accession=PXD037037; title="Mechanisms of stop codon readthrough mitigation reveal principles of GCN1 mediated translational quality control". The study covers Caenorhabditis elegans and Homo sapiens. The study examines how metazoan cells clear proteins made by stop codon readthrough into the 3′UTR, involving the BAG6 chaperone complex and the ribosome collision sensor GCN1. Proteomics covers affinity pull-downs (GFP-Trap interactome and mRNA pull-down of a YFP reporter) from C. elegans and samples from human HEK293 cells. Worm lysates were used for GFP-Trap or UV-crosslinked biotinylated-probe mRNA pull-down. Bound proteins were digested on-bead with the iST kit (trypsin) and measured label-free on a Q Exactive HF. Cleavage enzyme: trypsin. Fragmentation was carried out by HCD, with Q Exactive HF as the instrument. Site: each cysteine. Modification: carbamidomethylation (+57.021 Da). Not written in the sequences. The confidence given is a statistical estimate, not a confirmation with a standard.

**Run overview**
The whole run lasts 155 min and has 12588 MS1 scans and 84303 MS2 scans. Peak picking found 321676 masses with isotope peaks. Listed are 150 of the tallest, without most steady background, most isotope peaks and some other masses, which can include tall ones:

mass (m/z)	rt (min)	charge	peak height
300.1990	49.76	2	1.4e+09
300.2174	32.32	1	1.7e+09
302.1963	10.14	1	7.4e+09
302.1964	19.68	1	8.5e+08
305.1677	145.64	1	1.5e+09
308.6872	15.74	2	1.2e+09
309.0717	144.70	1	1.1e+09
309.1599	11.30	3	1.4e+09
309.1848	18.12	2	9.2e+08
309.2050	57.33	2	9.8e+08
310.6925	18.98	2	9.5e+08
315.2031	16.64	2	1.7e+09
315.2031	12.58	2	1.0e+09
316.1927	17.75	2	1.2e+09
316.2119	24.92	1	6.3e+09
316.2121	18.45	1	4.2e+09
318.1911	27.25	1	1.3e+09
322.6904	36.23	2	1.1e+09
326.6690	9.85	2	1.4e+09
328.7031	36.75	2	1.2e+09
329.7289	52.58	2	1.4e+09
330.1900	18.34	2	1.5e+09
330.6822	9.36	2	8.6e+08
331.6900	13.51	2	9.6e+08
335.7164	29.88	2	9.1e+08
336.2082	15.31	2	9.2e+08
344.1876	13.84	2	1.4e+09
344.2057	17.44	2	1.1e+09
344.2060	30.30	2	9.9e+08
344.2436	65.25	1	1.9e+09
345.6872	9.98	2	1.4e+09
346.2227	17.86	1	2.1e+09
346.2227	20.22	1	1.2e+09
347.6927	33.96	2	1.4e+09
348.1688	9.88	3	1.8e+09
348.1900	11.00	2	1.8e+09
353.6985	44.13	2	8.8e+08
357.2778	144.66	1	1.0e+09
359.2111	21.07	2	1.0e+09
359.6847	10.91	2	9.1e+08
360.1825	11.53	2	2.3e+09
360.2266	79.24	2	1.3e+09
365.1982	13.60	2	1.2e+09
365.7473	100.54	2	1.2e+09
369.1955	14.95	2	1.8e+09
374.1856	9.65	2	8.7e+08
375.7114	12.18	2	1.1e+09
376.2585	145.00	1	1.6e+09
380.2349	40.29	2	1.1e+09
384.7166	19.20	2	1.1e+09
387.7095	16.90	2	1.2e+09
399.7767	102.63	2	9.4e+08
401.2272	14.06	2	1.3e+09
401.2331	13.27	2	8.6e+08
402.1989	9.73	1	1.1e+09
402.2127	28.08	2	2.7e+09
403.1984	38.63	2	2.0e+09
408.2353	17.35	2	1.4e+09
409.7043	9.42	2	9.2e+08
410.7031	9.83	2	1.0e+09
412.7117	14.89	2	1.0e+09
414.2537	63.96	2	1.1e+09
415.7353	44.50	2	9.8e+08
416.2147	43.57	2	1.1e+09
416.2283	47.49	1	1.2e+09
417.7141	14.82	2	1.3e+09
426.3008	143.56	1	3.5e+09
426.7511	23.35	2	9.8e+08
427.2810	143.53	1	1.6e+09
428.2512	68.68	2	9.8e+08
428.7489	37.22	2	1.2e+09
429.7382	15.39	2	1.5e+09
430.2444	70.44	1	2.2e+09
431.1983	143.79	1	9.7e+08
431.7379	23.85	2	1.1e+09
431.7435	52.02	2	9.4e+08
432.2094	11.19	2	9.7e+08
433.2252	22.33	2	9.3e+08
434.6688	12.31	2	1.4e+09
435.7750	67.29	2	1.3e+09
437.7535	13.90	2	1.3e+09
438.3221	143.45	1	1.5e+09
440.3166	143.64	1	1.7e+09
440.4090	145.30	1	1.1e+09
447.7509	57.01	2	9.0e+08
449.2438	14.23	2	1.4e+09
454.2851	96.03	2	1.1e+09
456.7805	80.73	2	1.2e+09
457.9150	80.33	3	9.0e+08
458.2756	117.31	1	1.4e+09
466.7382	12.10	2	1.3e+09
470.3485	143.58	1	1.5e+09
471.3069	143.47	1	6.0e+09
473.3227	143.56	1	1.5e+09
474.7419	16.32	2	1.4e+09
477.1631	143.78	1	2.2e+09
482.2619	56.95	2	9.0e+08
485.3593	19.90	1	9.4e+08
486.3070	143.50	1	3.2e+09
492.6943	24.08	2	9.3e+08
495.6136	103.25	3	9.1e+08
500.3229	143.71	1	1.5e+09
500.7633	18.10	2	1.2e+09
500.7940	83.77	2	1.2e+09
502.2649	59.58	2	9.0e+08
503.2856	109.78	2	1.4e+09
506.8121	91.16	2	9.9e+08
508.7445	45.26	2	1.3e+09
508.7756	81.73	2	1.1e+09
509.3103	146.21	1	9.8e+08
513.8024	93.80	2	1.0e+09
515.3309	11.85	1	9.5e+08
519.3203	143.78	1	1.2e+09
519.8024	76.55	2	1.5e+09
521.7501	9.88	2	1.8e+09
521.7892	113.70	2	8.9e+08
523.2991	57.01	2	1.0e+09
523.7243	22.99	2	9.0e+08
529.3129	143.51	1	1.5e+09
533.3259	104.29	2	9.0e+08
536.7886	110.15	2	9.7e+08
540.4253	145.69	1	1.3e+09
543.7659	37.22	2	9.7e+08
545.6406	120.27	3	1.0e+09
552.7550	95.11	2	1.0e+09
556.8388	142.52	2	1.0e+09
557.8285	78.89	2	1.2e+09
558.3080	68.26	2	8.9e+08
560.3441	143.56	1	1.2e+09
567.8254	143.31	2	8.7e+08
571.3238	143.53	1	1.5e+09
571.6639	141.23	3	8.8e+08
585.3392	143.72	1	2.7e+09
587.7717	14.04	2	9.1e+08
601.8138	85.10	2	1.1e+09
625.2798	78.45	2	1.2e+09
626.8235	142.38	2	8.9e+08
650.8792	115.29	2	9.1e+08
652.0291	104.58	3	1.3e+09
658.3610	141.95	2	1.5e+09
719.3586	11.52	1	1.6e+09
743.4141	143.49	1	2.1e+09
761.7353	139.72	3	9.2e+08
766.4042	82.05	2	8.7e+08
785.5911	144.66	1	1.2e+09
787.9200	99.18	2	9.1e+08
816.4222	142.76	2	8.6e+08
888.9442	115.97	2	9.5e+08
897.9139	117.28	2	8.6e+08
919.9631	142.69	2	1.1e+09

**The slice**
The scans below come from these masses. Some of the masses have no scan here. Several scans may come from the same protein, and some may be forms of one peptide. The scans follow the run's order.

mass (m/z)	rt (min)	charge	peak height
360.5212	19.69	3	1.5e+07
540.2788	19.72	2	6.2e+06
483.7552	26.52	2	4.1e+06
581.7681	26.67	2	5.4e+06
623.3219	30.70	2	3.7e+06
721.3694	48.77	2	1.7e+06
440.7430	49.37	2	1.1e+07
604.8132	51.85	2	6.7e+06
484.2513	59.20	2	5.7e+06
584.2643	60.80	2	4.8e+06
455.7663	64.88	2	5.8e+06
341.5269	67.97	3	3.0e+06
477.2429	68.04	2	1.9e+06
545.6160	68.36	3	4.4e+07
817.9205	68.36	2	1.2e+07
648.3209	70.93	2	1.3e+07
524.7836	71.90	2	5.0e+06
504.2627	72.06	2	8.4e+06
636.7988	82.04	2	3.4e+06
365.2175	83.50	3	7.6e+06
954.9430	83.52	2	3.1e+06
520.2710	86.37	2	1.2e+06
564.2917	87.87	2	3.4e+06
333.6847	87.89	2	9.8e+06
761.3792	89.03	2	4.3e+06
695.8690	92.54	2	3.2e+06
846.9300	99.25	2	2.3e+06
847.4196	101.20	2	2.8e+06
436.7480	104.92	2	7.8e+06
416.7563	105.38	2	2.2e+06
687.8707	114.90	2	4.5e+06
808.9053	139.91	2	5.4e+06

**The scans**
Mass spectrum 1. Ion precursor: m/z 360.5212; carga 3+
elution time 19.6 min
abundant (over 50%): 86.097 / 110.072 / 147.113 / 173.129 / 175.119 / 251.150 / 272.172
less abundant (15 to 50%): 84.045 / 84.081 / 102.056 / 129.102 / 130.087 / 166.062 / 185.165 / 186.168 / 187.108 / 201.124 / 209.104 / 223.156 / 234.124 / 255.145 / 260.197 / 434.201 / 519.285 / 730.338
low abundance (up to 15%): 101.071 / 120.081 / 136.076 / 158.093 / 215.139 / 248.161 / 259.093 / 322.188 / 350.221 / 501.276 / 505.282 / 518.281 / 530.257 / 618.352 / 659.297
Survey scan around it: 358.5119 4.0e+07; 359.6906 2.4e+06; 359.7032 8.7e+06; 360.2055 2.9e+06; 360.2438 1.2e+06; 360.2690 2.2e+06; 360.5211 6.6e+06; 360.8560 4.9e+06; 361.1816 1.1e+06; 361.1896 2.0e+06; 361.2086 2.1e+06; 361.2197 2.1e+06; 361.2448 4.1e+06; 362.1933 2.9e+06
Rank 1: VLHAEEEPR (confident, 99%)
Annotation:
m/z 84.045: Imm-E-H2O
m/z 86.097: Imm-L/I
m/z 102.056: Imm-E
m/z 110.072: Imm-H
m/z 158.093: y1-NH3
m/z 175.119: y1
m/z 185.165: a2
m/z 209.104: int HA
m/z 223.156: int LH-CO
m/z 251.150: int LH
m/z 255.145: y2-NH3
m/z 259.093: int EE
m/z 272.172: y2
m/z 322.188: int LHA
m/z 350.221: b3
m/z 434.201: y7²⁺
m/z 530.257: y4
m/z 659.297: y5
m/z 730.338: y6

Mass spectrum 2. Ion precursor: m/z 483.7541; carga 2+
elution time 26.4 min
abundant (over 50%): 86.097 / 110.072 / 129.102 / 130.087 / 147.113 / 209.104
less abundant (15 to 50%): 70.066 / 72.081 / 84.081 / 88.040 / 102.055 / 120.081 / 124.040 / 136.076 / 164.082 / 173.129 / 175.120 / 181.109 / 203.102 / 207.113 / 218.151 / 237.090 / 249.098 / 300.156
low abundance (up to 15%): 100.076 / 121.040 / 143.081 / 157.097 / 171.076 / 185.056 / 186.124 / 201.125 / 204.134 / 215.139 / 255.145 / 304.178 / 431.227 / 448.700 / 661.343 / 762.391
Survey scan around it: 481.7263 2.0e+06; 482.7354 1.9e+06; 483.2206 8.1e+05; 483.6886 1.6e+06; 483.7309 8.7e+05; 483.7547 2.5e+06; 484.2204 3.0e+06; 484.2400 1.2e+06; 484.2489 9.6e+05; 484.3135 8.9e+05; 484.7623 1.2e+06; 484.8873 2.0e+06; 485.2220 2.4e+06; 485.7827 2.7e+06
Rank 1: unassigned

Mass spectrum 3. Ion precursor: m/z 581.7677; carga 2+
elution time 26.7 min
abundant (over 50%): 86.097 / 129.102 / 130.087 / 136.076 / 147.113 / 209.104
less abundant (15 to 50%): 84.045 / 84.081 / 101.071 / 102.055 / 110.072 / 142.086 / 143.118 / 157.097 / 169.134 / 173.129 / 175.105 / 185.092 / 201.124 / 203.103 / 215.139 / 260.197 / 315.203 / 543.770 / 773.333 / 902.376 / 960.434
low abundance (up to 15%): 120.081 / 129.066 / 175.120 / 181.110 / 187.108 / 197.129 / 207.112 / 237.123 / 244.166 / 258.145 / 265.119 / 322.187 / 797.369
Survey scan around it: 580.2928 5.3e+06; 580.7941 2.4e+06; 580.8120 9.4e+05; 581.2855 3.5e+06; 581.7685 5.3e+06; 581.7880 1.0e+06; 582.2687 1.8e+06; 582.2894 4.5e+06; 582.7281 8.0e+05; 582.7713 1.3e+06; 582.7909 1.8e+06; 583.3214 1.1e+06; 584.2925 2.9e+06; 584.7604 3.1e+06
Rank 1: TTYEETYQK (fairly confident, 90%)
Annotation:
m/z 84.045: Imm-E-H2O
m/z 84.081: Imm-K-NH3
m/z 101.071: Imm-Q
m/z 102.055: Imm-E
m/z 129.102: y1-H2O
m/z 130.087: y1-NH3
m/z 136.076: Imm-Y
m/z 147.113: y1
m/z 175.105: a2
m/z 185.092: b2-H2O
m/z 203.103: b2
m/z 258.145: y2-NH3
m/z 797.369: y6
m/z 960.434: y7

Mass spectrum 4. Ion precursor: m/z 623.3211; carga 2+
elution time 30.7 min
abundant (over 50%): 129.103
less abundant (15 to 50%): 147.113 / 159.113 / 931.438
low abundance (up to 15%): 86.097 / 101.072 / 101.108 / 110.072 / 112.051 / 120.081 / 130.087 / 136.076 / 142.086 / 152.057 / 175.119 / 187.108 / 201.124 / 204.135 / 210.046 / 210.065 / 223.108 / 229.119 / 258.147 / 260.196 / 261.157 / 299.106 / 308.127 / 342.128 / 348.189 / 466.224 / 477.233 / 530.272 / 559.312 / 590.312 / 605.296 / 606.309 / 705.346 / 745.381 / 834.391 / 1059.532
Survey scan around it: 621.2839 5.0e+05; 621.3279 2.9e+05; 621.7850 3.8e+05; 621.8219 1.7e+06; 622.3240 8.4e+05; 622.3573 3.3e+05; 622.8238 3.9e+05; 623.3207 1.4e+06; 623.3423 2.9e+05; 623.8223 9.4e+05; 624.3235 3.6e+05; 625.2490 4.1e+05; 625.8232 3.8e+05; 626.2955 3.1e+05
Rank 1: SVKPEDLESGGK (confident, 99%)
Annotation:
m/z 86.097: Imm-L/I
m/z 101.108: Imm-K
m/z 129.103: y1-H2O
m/z 130.087: y1-NH3
m/z 147.113: y1
m/z 159.113: a2
m/z 187.108: b2
m/z 201.124: int DL-CO
m/z 204.135: y2
m/z 229.119: int DL
m/z 261.157: y3
m/z 342.128: int PED
m/z 348.189: y4
m/z 466.224: y9²⁺
m/z 477.233: y5
m/z 530.272: y10²⁺
m/z 590.312: y6
m/z 705.346: y7
m/z 834.391: y8
m/z 931.438: y9
m/z 1059.532: y10

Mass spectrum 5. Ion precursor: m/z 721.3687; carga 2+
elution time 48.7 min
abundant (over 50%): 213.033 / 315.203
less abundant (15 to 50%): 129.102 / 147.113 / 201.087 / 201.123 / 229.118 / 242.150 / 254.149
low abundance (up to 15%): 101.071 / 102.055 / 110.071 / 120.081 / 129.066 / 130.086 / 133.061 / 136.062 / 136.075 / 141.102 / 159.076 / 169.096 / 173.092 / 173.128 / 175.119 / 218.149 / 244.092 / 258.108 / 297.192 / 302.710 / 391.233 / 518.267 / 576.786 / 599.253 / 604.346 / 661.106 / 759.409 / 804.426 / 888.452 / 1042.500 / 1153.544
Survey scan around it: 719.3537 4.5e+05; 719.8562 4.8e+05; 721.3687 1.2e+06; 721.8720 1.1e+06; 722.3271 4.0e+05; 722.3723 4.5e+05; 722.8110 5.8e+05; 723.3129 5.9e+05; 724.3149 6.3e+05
Rank 1: ASLQEQENNIPAK (fairly confident, 90%)
Annotation:
m/z 101.071: Imm-Q
m/z 102.055: Imm-E
m/z 129.102: y1-H2O
m/z 130.086: y1-NH3
m/z 147.113: y1
m/z 159.076: b2
m/z 201.123: y2-NH3
m/z 218.149: y2
m/z 254.149: b3-H2O
m/z 297.192: y3-H2O
m/z 315.203: y3
m/z 576.786: y10-H2O²⁺
m/z 1153.544: y10-NH3

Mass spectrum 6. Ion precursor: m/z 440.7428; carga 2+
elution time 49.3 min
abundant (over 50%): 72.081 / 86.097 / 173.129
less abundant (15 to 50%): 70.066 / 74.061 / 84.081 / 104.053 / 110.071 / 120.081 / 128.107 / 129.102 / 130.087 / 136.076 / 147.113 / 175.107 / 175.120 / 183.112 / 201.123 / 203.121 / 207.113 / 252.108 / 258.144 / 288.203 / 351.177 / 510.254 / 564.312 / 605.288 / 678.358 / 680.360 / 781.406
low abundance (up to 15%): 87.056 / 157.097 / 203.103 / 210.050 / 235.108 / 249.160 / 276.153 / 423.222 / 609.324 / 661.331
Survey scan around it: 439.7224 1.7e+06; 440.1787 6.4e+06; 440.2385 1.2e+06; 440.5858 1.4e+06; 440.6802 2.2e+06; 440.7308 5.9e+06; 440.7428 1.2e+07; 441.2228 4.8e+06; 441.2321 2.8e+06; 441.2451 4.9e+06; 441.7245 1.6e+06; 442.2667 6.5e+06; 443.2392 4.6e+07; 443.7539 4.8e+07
Rank 1: VTAVSFEK (confident, 99%)
Annotation:
m/z 72.081: Imm-V
m/z 74.061: Imm-T
m/z 84.081: Imm-K-NH3
m/z 120.081: Imm-F
m/z 129.102: y1-H2O
m/z 130.087: y1-NH3
m/z 147.113: y1
m/z 173.129: a2
m/z 183.112: b2-H2O
m/z 201.123: b2
m/z 207.113: int SF-CO
m/z 235.108: int SF
m/z 258.144: y2-H2O
m/z 276.153: y2
m/z 423.222: y3
m/z 510.254: y4
m/z 609.324: y5
m/z 680.360: y6
m/z 781.406: y7

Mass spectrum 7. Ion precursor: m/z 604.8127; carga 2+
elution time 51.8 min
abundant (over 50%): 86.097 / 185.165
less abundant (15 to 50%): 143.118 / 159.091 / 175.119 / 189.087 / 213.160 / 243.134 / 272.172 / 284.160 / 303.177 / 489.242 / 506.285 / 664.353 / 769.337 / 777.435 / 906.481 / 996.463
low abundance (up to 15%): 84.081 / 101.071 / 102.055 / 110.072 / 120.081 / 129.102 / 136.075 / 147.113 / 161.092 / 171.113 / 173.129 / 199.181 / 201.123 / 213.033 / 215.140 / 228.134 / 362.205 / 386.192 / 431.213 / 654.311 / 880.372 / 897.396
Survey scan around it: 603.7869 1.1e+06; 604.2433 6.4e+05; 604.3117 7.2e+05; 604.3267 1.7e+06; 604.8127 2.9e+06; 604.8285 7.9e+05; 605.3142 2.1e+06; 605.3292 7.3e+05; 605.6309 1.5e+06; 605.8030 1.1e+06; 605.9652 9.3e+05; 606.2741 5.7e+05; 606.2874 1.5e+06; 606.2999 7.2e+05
Rank 1: IVVQDYENTK (confident, 99%)
Annotation:
m/z 84.081: Imm-K-NH3
m/z 86.097: Imm-L/I
m/z 101.071: Imm-Q
m/z 102.055: Imm-E
m/z 129.102: y1-H2O
m/z 136.075: Imm-Y
m/z 147.113: y1
m/z 185.165: a2
m/z 213.160: b2
m/z 228.134: int VQ
m/z 362.205: y3
m/z 654.311: y5
m/z 769.337: y6
m/z 880.372: y7-NH3
m/z 897.396: y7
m/z 996.463: y8
Looks chimeric with: TSIELGTPHPR (2+), giving y1 175.119, b2 189.087, y2 272.172, b4 431.213, y4 506.285, y6 664.353, y7 777.435, y8 906.481

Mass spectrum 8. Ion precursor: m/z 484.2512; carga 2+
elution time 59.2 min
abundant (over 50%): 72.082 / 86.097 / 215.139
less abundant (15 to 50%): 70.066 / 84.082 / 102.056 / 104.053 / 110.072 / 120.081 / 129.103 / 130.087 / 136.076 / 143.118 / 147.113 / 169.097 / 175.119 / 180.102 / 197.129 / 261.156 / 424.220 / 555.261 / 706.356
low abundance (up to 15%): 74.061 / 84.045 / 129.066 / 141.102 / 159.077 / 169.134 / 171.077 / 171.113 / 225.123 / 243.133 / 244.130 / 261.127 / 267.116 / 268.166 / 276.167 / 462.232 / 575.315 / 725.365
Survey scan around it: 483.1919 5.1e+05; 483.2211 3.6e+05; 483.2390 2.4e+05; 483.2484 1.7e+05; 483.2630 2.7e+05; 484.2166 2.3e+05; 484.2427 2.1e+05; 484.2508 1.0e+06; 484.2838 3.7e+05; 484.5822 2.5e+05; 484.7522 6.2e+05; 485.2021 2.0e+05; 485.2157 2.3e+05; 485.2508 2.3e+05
Rank 1: ELAVMYNK (confident, 99%)
Annotation:
m/z 72.082: Imm-V
m/z 84.045: Imm-E-H2O
m/z 84.082: Imm-K-NH3
m/z 86.097: Imm-L/I
m/z 102.056: a1
m/z 104.053: Imm-M
m/z 129.103: y1-H2O
m/z 130.087: y1-NH3
m/z 136.076: Imm-Y
m/z 143.118: int AV-CO
m/z 147.113: y1
m/z 171.113: int AV
m/z 215.139: a2
m/z 225.123: b2-H2O
m/z 243.133: b2
m/z 244.130: y2-NH3
m/z 261.156: y2
m/z 424.220: y3
m/z 555.261: y4
m/z 725.365: y6

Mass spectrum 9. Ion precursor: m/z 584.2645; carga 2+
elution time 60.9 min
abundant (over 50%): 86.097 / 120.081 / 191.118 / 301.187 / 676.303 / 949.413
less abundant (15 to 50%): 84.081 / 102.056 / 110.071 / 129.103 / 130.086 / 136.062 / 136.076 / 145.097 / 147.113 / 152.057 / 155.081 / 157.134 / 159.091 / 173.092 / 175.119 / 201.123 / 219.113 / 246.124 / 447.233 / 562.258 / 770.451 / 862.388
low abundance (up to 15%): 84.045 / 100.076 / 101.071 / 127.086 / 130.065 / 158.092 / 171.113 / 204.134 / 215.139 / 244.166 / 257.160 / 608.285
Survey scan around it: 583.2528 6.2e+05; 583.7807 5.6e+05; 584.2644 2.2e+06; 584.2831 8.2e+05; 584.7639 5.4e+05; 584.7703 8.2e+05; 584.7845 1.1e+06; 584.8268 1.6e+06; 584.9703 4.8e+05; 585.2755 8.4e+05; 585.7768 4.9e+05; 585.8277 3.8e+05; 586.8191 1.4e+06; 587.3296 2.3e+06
Rank 1: AFSWNDNASR (confident, 99%)
Annotation:
m/z 120.081: Imm-F
m/z 158.092: y1-NH3
m/z 159.091: Imm-W
m/z 175.119: y1
m/z 191.118: a2
m/z 219.113: b2
m/z 447.233: y4
m/z 562.258: y5
m/z 676.303: y6
m/z 862.388: y7
m/z 949.413: y8

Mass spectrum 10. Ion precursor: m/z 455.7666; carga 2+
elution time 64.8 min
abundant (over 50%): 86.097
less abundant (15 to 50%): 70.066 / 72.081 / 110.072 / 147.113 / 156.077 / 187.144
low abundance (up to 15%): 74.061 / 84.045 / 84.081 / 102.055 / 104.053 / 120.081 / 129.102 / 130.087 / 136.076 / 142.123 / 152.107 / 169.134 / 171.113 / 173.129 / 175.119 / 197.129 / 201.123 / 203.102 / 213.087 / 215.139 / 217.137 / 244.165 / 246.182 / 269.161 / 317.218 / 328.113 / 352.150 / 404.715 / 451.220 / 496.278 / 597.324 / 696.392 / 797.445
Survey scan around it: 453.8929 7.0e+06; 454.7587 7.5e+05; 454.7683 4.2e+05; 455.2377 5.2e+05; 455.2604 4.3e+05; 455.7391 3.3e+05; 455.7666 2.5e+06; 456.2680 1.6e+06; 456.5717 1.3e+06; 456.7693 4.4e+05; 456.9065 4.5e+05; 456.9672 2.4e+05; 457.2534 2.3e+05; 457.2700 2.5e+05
Rank 1: ITVVSTYK (confident, 98%)
Annotation:
m/z 72.081: Imm-V
m/z 74.061: Imm-T
m/z 84.081: Imm-K-NH3
m/z 86.097: Imm-L/I
m/z 129.102: y1-H2O
m/z 130.087: y1-NH3
m/z 136.076: Imm-Y
m/z 147.113: y1
m/z 173.129: int TV-CO
m/z 187.144: a2
m/z 197.129: b2-H2O
m/z 201.123: int TV
m/z 215.139: b2
m/z 352.150: int STY
m/z 451.220: int VSTY
m/z 597.324: y5
m/z 696.392: y6
m/z 797.445: y7

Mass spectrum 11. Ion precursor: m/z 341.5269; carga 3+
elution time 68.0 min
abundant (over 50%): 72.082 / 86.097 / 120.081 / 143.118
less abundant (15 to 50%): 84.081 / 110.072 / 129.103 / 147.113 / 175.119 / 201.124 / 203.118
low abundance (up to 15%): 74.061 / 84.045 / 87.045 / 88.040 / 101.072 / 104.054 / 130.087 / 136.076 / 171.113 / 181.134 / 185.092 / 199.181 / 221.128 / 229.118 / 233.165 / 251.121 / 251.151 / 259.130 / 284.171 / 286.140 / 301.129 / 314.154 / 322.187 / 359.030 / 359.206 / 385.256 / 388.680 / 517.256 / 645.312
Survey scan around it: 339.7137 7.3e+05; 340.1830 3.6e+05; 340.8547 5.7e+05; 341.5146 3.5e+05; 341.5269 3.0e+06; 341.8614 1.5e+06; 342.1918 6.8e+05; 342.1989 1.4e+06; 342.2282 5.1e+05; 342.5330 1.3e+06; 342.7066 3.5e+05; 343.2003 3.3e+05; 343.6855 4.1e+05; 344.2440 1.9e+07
Rank 1: TFLLHYTK (doubtful, 30%)
Annotation:
m/z 74.061: y1²⁺
m/z 84.081: Imm-K-NH3
m/z 86.097: Imm-L/I
m/z 110.072: Imm-H
m/z 120.081: Imm-F
m/z 129.103: y1-H2O
m/z 130.087: y1-NH3
m/z 136.076: Imm-Y
m/z 147.113: y1
m/z 221.128: a2
m/z 322.187: y5-H2O²⁺

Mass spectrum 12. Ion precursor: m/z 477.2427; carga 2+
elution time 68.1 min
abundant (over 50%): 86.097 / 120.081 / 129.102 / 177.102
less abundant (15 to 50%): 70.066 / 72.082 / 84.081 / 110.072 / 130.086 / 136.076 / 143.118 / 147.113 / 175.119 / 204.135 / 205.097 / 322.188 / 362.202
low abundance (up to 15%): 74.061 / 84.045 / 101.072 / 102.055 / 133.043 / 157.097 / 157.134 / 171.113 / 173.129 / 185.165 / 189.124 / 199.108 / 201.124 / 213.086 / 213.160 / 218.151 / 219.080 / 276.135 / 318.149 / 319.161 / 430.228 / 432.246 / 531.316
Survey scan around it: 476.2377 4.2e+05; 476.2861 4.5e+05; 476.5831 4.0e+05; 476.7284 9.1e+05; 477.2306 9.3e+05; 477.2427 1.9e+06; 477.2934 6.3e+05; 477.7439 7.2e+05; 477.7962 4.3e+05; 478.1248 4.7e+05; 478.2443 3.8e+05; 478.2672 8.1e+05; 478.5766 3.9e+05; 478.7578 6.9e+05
Rank 1: GFAM[Oxidation]VIDGK (confident, 99%)
Annotation:
m/z 72.082: Imm-V
m/z 84.081: Imm-K-NH3
m/z 86.097: Imm-L/I
m/z 120.081: Imm-F
m/z 129.102: y1-H2O
m/z 130.086: y1-NH3
m/z 147.113: y1
m/z 177.102: a2
m/z 185.165: int VI-CO
m/z 204.135: y2
m/z 205.097: b2
m/z 213.160: int VI
m/z 219.080: int AM[Oxidation]
m/z 276.135: b3
m/z 318.149: int AM[Oxidation]V
m/z 319.161: y3
m/z 432.246: y4
m/z 531.316: y5

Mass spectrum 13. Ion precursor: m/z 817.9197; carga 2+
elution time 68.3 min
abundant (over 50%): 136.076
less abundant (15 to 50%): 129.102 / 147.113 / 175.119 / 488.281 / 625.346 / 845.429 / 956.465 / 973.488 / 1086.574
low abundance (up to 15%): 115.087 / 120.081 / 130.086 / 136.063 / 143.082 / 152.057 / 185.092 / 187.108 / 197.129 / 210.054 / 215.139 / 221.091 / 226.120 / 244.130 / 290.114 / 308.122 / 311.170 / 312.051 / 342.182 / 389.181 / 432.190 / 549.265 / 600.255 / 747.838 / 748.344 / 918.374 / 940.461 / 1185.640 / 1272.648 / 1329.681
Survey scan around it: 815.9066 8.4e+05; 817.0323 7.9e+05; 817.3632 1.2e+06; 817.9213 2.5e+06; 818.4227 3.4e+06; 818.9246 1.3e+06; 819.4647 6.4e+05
Rank 1: AAYGSVLQGYHNQVK (confident, 99%)
Annotation:
m/z 115.087: a2
m/z 129.102: y1-H2O
m/z 130.086: y1-NH3
m/z 136.076: Imm-Y
m/z 143.082: b2
m/z 147.113: y1
m/z 187.108: int SV
m/z 221.091: int YG
m/z 226.120: int GSV-H2O
m/z 244.130: int GSV
m/z 290.114: int YGS-H2O
m/z 308.122: int YGS
m/z 432.190: b5-H2O
m/z 488.281: y4
m/z 549.265: b6
m/z 625.346: y5
m/z 845.429: y7
m/z 956.465: y8-NH3
m/z 973.488: y8
m/z 1086.574: y9
m/z 1185.640: y10
m/z 1272.648: y11
m/z 1329.681: y12

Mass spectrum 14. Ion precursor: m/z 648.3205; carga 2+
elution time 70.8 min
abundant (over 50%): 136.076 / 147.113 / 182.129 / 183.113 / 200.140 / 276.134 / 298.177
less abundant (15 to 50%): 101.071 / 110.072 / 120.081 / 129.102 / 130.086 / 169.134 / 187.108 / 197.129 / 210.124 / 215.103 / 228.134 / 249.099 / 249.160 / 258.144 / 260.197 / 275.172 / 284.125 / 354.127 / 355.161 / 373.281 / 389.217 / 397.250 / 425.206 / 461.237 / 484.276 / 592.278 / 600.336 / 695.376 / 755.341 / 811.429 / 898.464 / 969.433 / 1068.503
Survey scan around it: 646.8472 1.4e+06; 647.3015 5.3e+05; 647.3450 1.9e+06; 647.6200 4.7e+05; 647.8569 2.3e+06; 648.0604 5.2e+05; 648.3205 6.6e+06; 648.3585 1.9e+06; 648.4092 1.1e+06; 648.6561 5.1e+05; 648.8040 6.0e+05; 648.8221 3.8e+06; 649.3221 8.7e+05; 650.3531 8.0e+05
Rank 1: QVVDVYMGEQK (confident, 99%)
Annotation:
m/z 101.071: a1
m/z 129.102: y1-H2O
m/z 130.086: y1-NH3
m/z 136.076: Imm-Y
m/z 147.113: y1
m/z 187.108: int VD-CO
m/z 200.140: a2
m/z 210.124: b2-H2O
m/z 215.103: int VD
m/z 228.134: b2
m/z 258.144: y2-NH3
m/z 275.172: y2
m/z 425.206: b4-NH3
m/z 461.237: y4
m/z 592.278: y5
m/z 755.341: y6
m/z 969.433: y8
m/z 1068.503: y9

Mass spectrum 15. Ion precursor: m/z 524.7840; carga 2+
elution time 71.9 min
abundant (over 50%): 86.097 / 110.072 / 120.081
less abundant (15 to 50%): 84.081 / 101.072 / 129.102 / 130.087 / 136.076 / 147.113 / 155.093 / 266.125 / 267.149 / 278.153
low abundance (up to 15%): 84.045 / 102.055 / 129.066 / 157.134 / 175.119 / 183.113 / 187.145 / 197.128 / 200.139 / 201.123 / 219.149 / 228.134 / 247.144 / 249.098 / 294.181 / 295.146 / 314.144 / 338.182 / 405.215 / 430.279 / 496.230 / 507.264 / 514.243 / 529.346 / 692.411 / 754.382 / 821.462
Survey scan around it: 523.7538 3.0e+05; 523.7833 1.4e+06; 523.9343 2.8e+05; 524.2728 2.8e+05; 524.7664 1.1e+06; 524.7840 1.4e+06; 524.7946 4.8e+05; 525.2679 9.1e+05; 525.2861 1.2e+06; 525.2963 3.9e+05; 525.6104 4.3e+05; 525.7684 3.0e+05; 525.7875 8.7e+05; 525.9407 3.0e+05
Rank 1: HQFTIQFK (confident, 99%)
Annotation:
m/z 84.045: Imm-Q-NH3
m/z 84.081: Imm-K-NH3
m/z 86.097: Imm-L/I
m/z 101.072: Imm-Q
m/z 110.072: Imm-H
m/z 120.081: Imm-F
m/z 129.102: y1-H2O
m/z 130.087: y1-NH3
m/z 147.113: y1
m/z 249.098: b2-NH3
m/z 266.125: b2
m/z 294.181: y2
m/z 405.215: y3-NH3
m/z 496.230: b4-H2O
m/z 514.243: b4

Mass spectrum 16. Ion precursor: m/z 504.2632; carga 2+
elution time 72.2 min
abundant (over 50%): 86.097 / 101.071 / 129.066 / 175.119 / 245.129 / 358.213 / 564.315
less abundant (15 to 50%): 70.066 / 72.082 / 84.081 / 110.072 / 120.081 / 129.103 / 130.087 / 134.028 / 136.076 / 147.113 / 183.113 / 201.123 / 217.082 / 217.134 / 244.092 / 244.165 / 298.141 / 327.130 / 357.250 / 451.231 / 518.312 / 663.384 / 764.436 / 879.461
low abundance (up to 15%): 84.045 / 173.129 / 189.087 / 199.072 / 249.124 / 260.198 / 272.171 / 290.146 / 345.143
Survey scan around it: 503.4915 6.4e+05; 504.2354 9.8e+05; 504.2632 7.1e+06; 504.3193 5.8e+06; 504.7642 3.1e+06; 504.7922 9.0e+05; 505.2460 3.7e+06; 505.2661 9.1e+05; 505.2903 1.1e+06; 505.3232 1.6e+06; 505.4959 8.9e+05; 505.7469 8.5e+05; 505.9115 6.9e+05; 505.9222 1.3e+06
Rank 1: GADTVIFER (confident, 99%)
Annotation:
m/z 72.082: Imm-V
m/z 84.045: Imm-E-H2O
m/z 86.097: Imm-L/I
m/z 101.071: a2
m/z 120.081: Imm-F
m/z 129.066: b2
m/z 173.129: int TV-CO
m/z 175.119: y1
m/z 183.113: int TV-H2O
m/z 189.087: int DT-CO
m/z 199.072: int DT-H2O
m/z 201.123: int TV
m/z 217.082: int DT
m/z 244.092: b3
m/z 327.130: b4-H2O
m/z 345.143: b4
m/z 451.231: y3
m/z 564.315: y4
m/z 663.384: y5
m/z 764.436: y6
m/z 879.461: y7

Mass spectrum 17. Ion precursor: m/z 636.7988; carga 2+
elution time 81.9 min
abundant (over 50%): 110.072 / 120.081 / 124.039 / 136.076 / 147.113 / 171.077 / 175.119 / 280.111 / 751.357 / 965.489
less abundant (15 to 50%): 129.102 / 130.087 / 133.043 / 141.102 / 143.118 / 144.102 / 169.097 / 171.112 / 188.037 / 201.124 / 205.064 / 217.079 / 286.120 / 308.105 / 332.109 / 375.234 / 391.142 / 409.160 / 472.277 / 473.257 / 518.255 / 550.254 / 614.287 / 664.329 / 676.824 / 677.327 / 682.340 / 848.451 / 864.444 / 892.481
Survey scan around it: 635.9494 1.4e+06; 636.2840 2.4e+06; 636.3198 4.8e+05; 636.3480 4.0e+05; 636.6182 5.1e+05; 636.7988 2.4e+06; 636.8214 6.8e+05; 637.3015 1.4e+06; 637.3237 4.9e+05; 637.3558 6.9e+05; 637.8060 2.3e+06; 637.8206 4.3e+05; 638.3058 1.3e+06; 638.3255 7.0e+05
Rank 1: CFTLSSSDISR (confident, 99%)
Annotation:
m/z 120.081: Imm-F
m/z 133.043: a1
m/z 175.119: y1
m/z 280.111: a2
m/z 308.105: b2
m/z 375.234: y3
m/z 391.142: b3-H2O
m/z 409.160: b3
m/z 664.329: y6
m/z 751.357: y7
m/z 864.444: y8
m/z 965.489: y9

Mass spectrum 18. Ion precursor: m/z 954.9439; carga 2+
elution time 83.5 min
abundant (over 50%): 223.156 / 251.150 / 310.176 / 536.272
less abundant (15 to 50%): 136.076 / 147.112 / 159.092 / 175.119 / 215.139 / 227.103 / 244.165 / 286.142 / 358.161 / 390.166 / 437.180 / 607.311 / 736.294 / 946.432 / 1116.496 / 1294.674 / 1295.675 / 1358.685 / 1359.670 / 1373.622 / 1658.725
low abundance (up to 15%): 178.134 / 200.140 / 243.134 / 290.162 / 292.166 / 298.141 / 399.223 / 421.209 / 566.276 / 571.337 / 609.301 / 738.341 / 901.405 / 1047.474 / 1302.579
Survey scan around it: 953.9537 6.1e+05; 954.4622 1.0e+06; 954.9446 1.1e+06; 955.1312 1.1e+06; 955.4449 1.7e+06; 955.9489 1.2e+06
Rank 1: HLTEQEYSQWAPEYK (confident, 99%)
Annotation:
m/z 136.076: Imm-Y
m/z 147.112: y1
m/z 159.092: Imm-W
m/z 215.139: int LT
m/z 223.156: a2
m/z 227.103: int PE
m/z 251.150: b2
m/z 292.166: y2-H2O
m/z 298.141: int APE
m/z 310.176: y2
m/z 390.166: int PEY
m/z 421.209: y3-H2O
m/z 536.272: y4
m/z 607.311: y5
m/z 609.301: b5
m/z 738.341: b6
m/z 901.405: b7
m/z 946.432: p-NH3²⁺
m/z 1116.496: b9
m/z 1302.579: b10
m/z 1373.622: b11
m/z 1658.725: y13

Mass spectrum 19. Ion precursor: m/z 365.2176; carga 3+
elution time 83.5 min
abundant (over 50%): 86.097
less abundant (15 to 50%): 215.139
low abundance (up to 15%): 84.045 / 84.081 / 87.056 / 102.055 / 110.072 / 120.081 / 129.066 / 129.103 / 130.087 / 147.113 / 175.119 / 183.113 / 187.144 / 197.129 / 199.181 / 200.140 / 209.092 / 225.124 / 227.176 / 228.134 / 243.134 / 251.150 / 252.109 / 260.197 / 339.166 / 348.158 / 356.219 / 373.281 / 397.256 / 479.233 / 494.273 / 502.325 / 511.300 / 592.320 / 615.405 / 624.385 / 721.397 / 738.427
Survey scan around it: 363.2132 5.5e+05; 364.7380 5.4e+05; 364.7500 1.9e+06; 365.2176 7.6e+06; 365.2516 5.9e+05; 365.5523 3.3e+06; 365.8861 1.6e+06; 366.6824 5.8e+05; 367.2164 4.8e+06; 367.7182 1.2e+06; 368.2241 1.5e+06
Rank 1: LEINLNHLK (confident, 99%)
Annotation:
m/z 84.045: Imm-E-H2O
m/z 84.081: Imm-K-NH3
m/z 86.097: Imm-L/I
m/z 87.056: Imm-N
m/z 102.055: Imm-E
m/z 110.072: Imm-H
m/z 129.103: y1-H2O
m/z 130.087: y1-NH3
m/z 147.113: y1
m/z 200.140: int IN-CO
m/z 215.139: a2
m/z 225.124: b2-H2O
m/z 228.134: int IN
m/z 243.134: b2
m/z 251.150: int HL
m/z 252.109: int NH
m/z 260.197: y2
m/z 356.219: b3
m/z 397.256: y3
m/z 494.273: y4-NH3
m/z 511.300: y4
m/z 624.385: y5
m/z 721.397: y6-NH3
m/z 738.427: y6

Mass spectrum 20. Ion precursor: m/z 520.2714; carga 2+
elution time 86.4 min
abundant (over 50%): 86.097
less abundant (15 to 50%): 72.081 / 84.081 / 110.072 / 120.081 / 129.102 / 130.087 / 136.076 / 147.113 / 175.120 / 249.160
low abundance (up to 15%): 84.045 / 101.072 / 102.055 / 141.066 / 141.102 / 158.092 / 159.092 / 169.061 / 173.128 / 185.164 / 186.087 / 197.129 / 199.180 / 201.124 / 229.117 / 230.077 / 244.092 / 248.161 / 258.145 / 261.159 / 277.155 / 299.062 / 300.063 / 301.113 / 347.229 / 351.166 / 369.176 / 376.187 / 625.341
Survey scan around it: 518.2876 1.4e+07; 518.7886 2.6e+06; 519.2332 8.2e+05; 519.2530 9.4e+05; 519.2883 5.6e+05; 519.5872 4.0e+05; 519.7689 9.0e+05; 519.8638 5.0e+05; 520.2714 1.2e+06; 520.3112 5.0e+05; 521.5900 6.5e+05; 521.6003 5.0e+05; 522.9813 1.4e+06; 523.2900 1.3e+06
Rank 1: ANDIFMVTK selected as M+1 (confident, 99%)
Annotation:
m/z 72.081: Imm-V
m/z 84.081: Imm-K-NH3
m/z 86.097: Imm-L/I
m/z 120.081: Imm-F
m/z 129.102: y1-H2O
m/z 130.087: y1-NH3
m/z 147.113: y1
m/z 158.092: a2
m/z 169.061: b2-NH3
m/z 173.128: int VT-CO
m/z 186.087: b2
m/z 201.124: int VT
m/z 229.117: int DI
m/z 230.077: int ND
m/z 248.161: y2
m/z 261.159: int IF
m/z 301.113: b3
m/z 347.229: y3
m/z 376.187: int DIF
m/z 625.341: y5

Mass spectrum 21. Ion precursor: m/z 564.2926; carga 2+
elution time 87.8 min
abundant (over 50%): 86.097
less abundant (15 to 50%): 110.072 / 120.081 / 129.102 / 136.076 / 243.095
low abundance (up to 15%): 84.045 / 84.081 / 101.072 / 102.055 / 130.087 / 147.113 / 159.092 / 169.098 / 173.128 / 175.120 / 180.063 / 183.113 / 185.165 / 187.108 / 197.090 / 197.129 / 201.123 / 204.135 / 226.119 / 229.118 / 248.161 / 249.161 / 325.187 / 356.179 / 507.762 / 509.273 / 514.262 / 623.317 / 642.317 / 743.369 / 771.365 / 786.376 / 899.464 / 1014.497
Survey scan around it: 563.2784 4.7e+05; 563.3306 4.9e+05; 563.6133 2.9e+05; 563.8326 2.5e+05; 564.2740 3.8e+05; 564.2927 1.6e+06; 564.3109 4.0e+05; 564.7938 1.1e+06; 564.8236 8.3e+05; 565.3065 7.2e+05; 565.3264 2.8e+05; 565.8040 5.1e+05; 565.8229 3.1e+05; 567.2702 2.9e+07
Rank 1: IDIYNGGFTK (confident, 99%)
Annotation:
m/z 84.081: Imm-K-NH3
m/z 86.097: Imm-L/I
m/z 120.081: Imm-F
m/z 129.102: y1-H2O
m/z 130.087: y1-NH3
m/z 136.076: Imm-Y
m/z 147.113: y1
m/z 201.123: a2
m/z 229.118: b2
m/z 248.161: y2
m/z 509.273: y5
m/z 623.317: y6
m/z 786.376: y7
m/z 899.464: y8
m/z 1014.497: y9

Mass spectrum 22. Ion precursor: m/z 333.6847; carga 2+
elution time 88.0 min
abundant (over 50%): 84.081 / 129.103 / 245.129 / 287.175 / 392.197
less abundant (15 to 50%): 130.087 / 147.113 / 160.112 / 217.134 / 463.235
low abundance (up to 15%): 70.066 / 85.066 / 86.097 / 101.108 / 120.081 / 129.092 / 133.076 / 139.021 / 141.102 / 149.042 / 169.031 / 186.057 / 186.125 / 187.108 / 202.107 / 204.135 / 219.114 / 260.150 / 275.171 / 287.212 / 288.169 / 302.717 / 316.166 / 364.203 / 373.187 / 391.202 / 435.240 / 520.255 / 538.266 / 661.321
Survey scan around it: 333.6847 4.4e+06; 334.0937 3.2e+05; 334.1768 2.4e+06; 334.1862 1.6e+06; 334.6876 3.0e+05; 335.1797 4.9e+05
Rank 1: not identified

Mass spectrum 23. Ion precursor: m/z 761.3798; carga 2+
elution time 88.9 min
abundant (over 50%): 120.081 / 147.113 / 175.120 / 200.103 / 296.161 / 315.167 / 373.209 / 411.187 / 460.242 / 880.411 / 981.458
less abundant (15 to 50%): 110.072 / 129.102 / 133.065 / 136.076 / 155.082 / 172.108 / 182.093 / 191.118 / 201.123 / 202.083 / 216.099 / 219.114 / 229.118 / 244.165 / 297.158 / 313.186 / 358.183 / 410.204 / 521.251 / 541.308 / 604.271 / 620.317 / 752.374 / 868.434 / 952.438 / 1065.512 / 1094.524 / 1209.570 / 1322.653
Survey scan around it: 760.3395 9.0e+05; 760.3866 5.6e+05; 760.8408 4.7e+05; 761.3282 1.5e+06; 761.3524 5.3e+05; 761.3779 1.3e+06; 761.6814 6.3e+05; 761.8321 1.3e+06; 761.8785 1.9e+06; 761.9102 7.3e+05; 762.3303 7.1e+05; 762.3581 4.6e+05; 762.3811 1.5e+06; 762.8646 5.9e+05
Rank 1: QALDITSTMTSPEK (confident, 99%)
Annotation:
m/z 129.102: y1-H2O
m/z 147.113: y1
m/z 172.108: a2
m/z 182.093: b2-H2O
m/z 200.103: b2
m/z 201.123: int LD-CO
m/z 229.118: int LD
m/z 296.161: b3-NH3
m/z 313.186: b3
m/z 373.209: y3
m/z 410.204: b4-H2O
m/z 411.187: b4-NH3
m/z 460.242: y4
m/z 752.374: p-H2O²⁺
m/z 880.411: y8
m/z 981.458: y9
m/z 1209.570: y11
m/z 1322.653: y12

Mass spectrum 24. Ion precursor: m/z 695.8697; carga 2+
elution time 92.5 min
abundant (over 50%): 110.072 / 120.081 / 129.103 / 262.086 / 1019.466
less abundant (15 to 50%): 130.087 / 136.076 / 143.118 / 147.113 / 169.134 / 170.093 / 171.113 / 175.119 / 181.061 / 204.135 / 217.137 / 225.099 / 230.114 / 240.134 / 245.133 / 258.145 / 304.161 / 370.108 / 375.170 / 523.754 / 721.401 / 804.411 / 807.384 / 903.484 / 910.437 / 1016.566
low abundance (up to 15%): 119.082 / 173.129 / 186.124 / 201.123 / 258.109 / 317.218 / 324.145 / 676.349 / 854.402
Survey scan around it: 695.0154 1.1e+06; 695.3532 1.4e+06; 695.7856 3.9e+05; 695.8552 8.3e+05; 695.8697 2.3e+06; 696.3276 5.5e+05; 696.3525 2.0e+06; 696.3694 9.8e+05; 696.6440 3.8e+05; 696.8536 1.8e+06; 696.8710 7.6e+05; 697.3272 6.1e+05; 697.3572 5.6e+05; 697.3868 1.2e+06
Rank 1: NM[Oxidation]ILVGATAIEDK (confident, 99%)
Annotation:
m/z 129.103: y1-H2O
m/z 130.087: y1-NH3
m/z 147.113: y1
m/z 230.114: int GAT
m/z 262.086: b2
m/z 375.170: b3
m/z 676.349: y6
m/z 804.411: y8
m/z 903.484: y9
m/z 1016.566: y10

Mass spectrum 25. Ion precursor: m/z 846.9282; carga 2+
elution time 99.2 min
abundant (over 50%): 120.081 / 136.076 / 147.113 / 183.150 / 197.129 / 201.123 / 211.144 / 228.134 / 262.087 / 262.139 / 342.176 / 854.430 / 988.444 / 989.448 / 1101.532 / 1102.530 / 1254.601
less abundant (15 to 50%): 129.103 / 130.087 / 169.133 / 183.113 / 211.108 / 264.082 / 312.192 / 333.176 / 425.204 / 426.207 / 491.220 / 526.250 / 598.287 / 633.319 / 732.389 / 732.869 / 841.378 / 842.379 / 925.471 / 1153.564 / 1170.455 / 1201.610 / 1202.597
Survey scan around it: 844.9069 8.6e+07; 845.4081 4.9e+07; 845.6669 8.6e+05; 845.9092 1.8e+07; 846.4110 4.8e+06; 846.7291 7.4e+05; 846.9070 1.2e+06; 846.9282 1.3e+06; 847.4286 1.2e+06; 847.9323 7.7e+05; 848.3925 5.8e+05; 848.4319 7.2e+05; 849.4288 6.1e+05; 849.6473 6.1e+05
Rank 1: DIPLTSNGYVSNVGEK (fairly confident, 90%)
Annotation:
m/z 129.103: y1-H2O
m/z 130.087: y1-NH3
m/z 136.076: Imm-Y
m/z 147.113: y1
m/z 201.123: a2
m/z 211.108: b2-H2O
m/z 312.192: int PLT
m/z 333.176: y3
m/z 633.319: y6
m/z 732.389: y7
m/z 732.869: y14²⁺
m/z 1153.564: y11
m/z 1254.601: y12

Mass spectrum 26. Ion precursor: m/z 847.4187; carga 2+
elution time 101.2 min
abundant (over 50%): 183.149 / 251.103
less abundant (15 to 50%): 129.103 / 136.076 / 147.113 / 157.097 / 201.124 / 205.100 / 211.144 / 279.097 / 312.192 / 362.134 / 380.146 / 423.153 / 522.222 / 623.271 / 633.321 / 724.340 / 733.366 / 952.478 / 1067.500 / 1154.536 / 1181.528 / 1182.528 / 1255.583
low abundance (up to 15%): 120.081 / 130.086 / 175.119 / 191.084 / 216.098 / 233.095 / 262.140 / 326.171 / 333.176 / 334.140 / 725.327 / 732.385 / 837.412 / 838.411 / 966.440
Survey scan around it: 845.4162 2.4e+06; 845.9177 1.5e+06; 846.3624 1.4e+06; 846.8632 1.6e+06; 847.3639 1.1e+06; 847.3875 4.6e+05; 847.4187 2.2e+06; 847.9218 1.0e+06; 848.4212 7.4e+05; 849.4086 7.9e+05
Against scan 25, this peptide measures about 0.98 Da heavier. Shared peaks include that scan's y1, y3, y6 and y7. Moved by the same mass, divided by the ion's charge: that scan's y11 to 1154.536, y12 to 1255.583, y14²⁺ to 733.366.
Rank 1: DIPLTSN[Deamidated]GYVSNVGEK (confident, 99%)
Annotation:
m/z 129.103: y1-H2O
m/z 130.086: y1-NH3
m/z 136.076: Imm-Y
m/z 147.113: y1
m/z 201.124: a2
m/z 312.192: int PLT
m/z 326.171: b3
m/z 333.176: y3
m/z 423.153: int SN[Deamidated]GY
m/z 633.321: y6
m/z 725.327: b7-NH3
m/z 732.385: y7
m/z 733.366: y14²⁺
m/z 838.411: p-H2O²⁺
m/z 952.478: y9
m/z 1067.500: y10
m/z 1154.536: y11
m/z 1255.583: y12

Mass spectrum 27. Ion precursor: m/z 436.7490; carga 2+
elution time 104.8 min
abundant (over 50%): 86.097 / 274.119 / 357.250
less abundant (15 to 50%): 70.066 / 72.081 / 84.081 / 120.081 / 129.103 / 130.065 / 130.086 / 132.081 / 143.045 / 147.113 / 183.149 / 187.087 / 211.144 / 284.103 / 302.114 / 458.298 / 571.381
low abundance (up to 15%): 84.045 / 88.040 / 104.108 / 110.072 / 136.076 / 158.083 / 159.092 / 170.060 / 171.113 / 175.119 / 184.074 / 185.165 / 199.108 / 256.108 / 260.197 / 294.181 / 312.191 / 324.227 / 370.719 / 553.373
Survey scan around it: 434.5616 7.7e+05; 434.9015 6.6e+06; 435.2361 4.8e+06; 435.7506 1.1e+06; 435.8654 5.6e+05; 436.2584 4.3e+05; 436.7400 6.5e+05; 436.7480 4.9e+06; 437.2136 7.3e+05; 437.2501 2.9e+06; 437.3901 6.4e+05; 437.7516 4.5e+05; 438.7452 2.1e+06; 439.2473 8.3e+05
Rank 1: DWITPLK (fairly confident, 90%)
Annotation:
m/z 70.066: Imm-P
m/z 84.081: Imm-K-NH3
m/z 86.097: Imm-L/I
m/z 88.040: a1
m/z 129.103: y1-H2O
m/z 130.086: y1-NH3
m/z 147.113: y1
m/z 159.092: Imm-W
m/z 171.113: int TP-CO
m/z 183.149: int PL-CO
m/z 199.108: int TP
m/z 211.144: int PL
m/z 260.197: y2
m/z 274.119: a2
m/z 284.103: b2-H2O
m/z 294.181: int ITP-H2O
m/z 302.114: b2
m/z 312.191: int ITP
m/z 357.250: y3
m/z 370.719: y6-NH3²⁺
m/z 458.298: y4
m/z 553.373: y5-H2O
m/z 571.381: y5

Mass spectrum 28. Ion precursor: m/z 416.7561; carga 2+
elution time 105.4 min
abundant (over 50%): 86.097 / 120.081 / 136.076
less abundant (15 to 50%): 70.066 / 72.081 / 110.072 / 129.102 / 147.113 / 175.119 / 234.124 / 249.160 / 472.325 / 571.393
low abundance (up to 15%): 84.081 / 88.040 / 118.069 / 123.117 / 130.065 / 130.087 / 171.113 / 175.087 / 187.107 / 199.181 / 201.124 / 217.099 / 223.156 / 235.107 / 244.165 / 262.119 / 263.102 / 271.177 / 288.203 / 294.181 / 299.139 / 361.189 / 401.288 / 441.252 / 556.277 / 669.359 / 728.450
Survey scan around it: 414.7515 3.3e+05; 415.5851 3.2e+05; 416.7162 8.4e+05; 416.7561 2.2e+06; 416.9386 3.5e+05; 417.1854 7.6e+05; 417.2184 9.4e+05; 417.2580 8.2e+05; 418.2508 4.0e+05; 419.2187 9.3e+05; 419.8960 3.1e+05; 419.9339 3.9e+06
Rank 1: NFVALLR (leaning, 65%); or NFVAIIR (doubtful, 30%)
Leucine and isoleucine cannot be told apart here.
Annotation, taking the likeliest candidate:
m/z 72.081: Imm-V
m/z 86.097: Imm-L/I
m/z 120.081: Imm-F
m/z 171.113: int VA
m/z 175.119: y1
m/z 234.124: a2
m/z 262.119: b2
m/z 271.177: y2-NH3
m/z 288.203: y2
m/z 361.189: b3
m/z 401.288: y3
m/z 472.325: y4
m/z 571.393: y5

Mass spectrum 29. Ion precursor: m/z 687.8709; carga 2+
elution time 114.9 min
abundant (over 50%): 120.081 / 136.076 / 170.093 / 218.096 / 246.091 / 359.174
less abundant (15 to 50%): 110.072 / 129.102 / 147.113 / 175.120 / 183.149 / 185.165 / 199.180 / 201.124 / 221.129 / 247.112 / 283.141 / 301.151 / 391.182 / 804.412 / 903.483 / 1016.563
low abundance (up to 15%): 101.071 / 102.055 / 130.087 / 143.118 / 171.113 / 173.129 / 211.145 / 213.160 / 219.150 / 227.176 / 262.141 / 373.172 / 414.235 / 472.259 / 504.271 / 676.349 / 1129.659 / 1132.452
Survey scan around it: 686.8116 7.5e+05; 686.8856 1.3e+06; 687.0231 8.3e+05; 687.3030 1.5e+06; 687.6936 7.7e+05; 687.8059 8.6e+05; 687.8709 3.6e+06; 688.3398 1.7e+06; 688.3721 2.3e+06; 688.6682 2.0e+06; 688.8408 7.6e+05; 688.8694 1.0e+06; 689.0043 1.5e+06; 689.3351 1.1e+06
Compared with scan 24, this peptide measures about 16.00 Da lighter. Shared peaks include scan 24's y1, y6, y8, y9 and y10. Shifted by that mass: scan 24's b2 to 246.091, b3 to 359.174.
Rank 1: NMILVGATAIEDK (confident, 99%)
Annotation:
m/z 102.055: Imm-E
m/z 129.102: y1-H2O
m/z 130.087: y1-NH3
m/z 147.113: y1
m/z 185.165: int LV-CO
m/z 199.180: int IL-CO
m/z 213.160: int LV
m/z 218.096: a2
m/z 227.176: int IL
m/z 246.091: b2
m/z 262.141: y2
m/z 301.151: int GATA
m/z 359.174: b3
m/z 373.172: y3-H2O
m/z 391.182: y3
m/z 472.259: b4
m/z 504.271: y4
m/z 676.349: y6
m/z 804.412: y8
m/z 903.483: y9
m/z 1016.563: y10
m/z 1129.659: y11

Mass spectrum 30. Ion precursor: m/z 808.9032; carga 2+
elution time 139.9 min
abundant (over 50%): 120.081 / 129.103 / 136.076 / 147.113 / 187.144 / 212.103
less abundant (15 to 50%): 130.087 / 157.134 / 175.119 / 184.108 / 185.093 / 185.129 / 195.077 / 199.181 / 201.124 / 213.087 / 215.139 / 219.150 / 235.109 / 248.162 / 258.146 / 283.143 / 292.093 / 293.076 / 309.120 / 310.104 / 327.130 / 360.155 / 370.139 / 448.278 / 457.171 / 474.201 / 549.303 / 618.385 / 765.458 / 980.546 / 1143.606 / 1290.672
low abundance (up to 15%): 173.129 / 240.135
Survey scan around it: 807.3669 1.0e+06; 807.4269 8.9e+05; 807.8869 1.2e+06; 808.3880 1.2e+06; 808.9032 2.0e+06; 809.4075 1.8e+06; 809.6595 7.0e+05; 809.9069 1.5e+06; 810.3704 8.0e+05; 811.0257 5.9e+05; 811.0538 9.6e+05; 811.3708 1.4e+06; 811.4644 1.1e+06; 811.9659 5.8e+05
Rank 1: NPDFYSQFGLSITK (confident, 99%)
Annotation:
m/z 120.081: Imm-F
m/z 129.103: y1-H2O
m/z 130.087: y1-NH3
m/z 136.076: Imm-Y
m/z 147.113: y1
m/z 173.129: int LS-CO
m/z 184.108: a2
m/z 185.093: int PD-CO
m/z 187.144: int IT-CO
m/z 195.077: b2-NH3
m/z 201.124: int LS
m/z 212.103: b2
m/z 213.087: int PD
m/z 215.139: int IT
m/z 240.135: int GLS-H2O
m/z 248.162: y2
m/z 258.146: int GLS
m/z 309.120: b3-H2O
m/z 310.104: b3-NH3
m/z 327.130: b3
m/z 360.155: int PDF
m/z 448.278: y4
m/z 457.171: b4-NH3
m/z 474.201: b4
m/z 618.385: y6
m/z 765.458: y7
m/z 980.546: y9
m/z 1143.606: y10
m/z 1290.672: y11

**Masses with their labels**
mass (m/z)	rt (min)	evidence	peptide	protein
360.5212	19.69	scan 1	VLHAEEEPR	pid-3
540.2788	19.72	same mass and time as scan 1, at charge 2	VLHAEEEPR	pid-3
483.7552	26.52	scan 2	not assigned	-
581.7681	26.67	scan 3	TTYEETYQK	tat-1
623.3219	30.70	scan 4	SVKPEDLESGGK	C34C12.8
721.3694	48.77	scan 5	ASLQEQENNIPAK	xpo-3
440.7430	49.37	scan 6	VTAVSFEK	edc-3
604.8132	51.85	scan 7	IVVQDYENTK	CUB-like domain-containing protein (O45988)
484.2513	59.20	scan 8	ELAVMYNK	tat-1
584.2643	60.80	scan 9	AFSWNDNASR	cpd-1
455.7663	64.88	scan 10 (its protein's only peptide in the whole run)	ITVVSTYK	set-25 (rests on one peptide)
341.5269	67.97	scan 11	TFLLHYTK (only a guess)	xpo-3, if the peptide is right
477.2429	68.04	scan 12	GFAM[Oxidation]VIDGK	tat-1
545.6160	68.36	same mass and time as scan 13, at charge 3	AAYGSVLQGYHNQVK	Disease resistance R13L4/SHOC-2-like LRR domain-containing protein (Q95ZS5)
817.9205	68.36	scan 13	AAYGSVLQGYHNQVK	Disease resistance R13L4/SHOC-2-like LRR domain-containing protein (Q95ZS5)
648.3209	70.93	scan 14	QVVDVYMGEQK	Disease resistance R13L4/SHOC-2-like LRR domain-containing protein (Q95ZS5)
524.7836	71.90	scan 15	HQFTIQFK	ina-1
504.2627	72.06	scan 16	GADTVIFER	tat-1 (or a close relative)
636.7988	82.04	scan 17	CFTLSSSDISR	edc-3
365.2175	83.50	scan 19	LEINLNHLK	mcm-5
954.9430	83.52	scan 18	HLTEQEYSQWAPEYK	tat-1
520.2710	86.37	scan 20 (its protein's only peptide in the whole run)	ANDIFMVTK selected as M+1	citk-2 (rests on one peptide)
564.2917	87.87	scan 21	IDIYNGGFTK	CUB-like domain-containing protein (O45988)
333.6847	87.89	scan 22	not assigned	-
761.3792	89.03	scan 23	QALDITSTMTSPEK	tat-1
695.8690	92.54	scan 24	NM[Oxidation]ILVGATAIEDK	tat-1
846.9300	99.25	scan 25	DIPLTSNGYVSNVGEK	ina-1
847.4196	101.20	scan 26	DIPLTSN[Deamidated]GYVSNVGEK	ina-1
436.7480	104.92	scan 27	DWITPLK	ina-1
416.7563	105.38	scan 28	NFVALLR (I or L uncertain)	ina-1 (or a close relative)
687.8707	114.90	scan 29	NMILVGATAIEDK	tat-1
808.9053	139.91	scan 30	NPDFYSQFGLSITK	ina-1

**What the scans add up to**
- Scans 3, 8, 12, 16, 18, 23, 24 and 29: 7 peptides of Phospholipid-transporting ATPase tat-1 (tat-1, Q9U280). These scans cover residues 177-190, 534-542, 577-591, 614-626, 678-686, 703-711 and 1046-1053 of its 1139 residues. 1 of the peptides could also come from a close relative.
- Scans 6 and 17: 2 peptides of DFDF domain-containing protein (edc-3, Q21740). These scans cover residues 49-59 and 320-327 of its 566 residues.
- Scans 7 and 21: 2 peptides of CUB-like domain-containing protein (CELE_ZK1037.6, O45988). These scans cover residues 239-248 and 300-309 of its 491 residues.
- Scans 13 and 14: 2 peptides of Disease resistance R13L4/SHOC-2-like LRR domain-containing protein (CELE_F56A8.3, Q95ZS5). These scans cover residues 142-152 and 306-320 of its 444 residues.
- Scans 15, 25, 26, 27, 28 and 30: 5 peptides of Integrin alpha ina-1 (ina-1, Q03600). These scans cover residues 385-398, 488-494, 609-615, 681-696 and 761-768 of its 1139 residues. 1 of the peptides could also come from a close relative.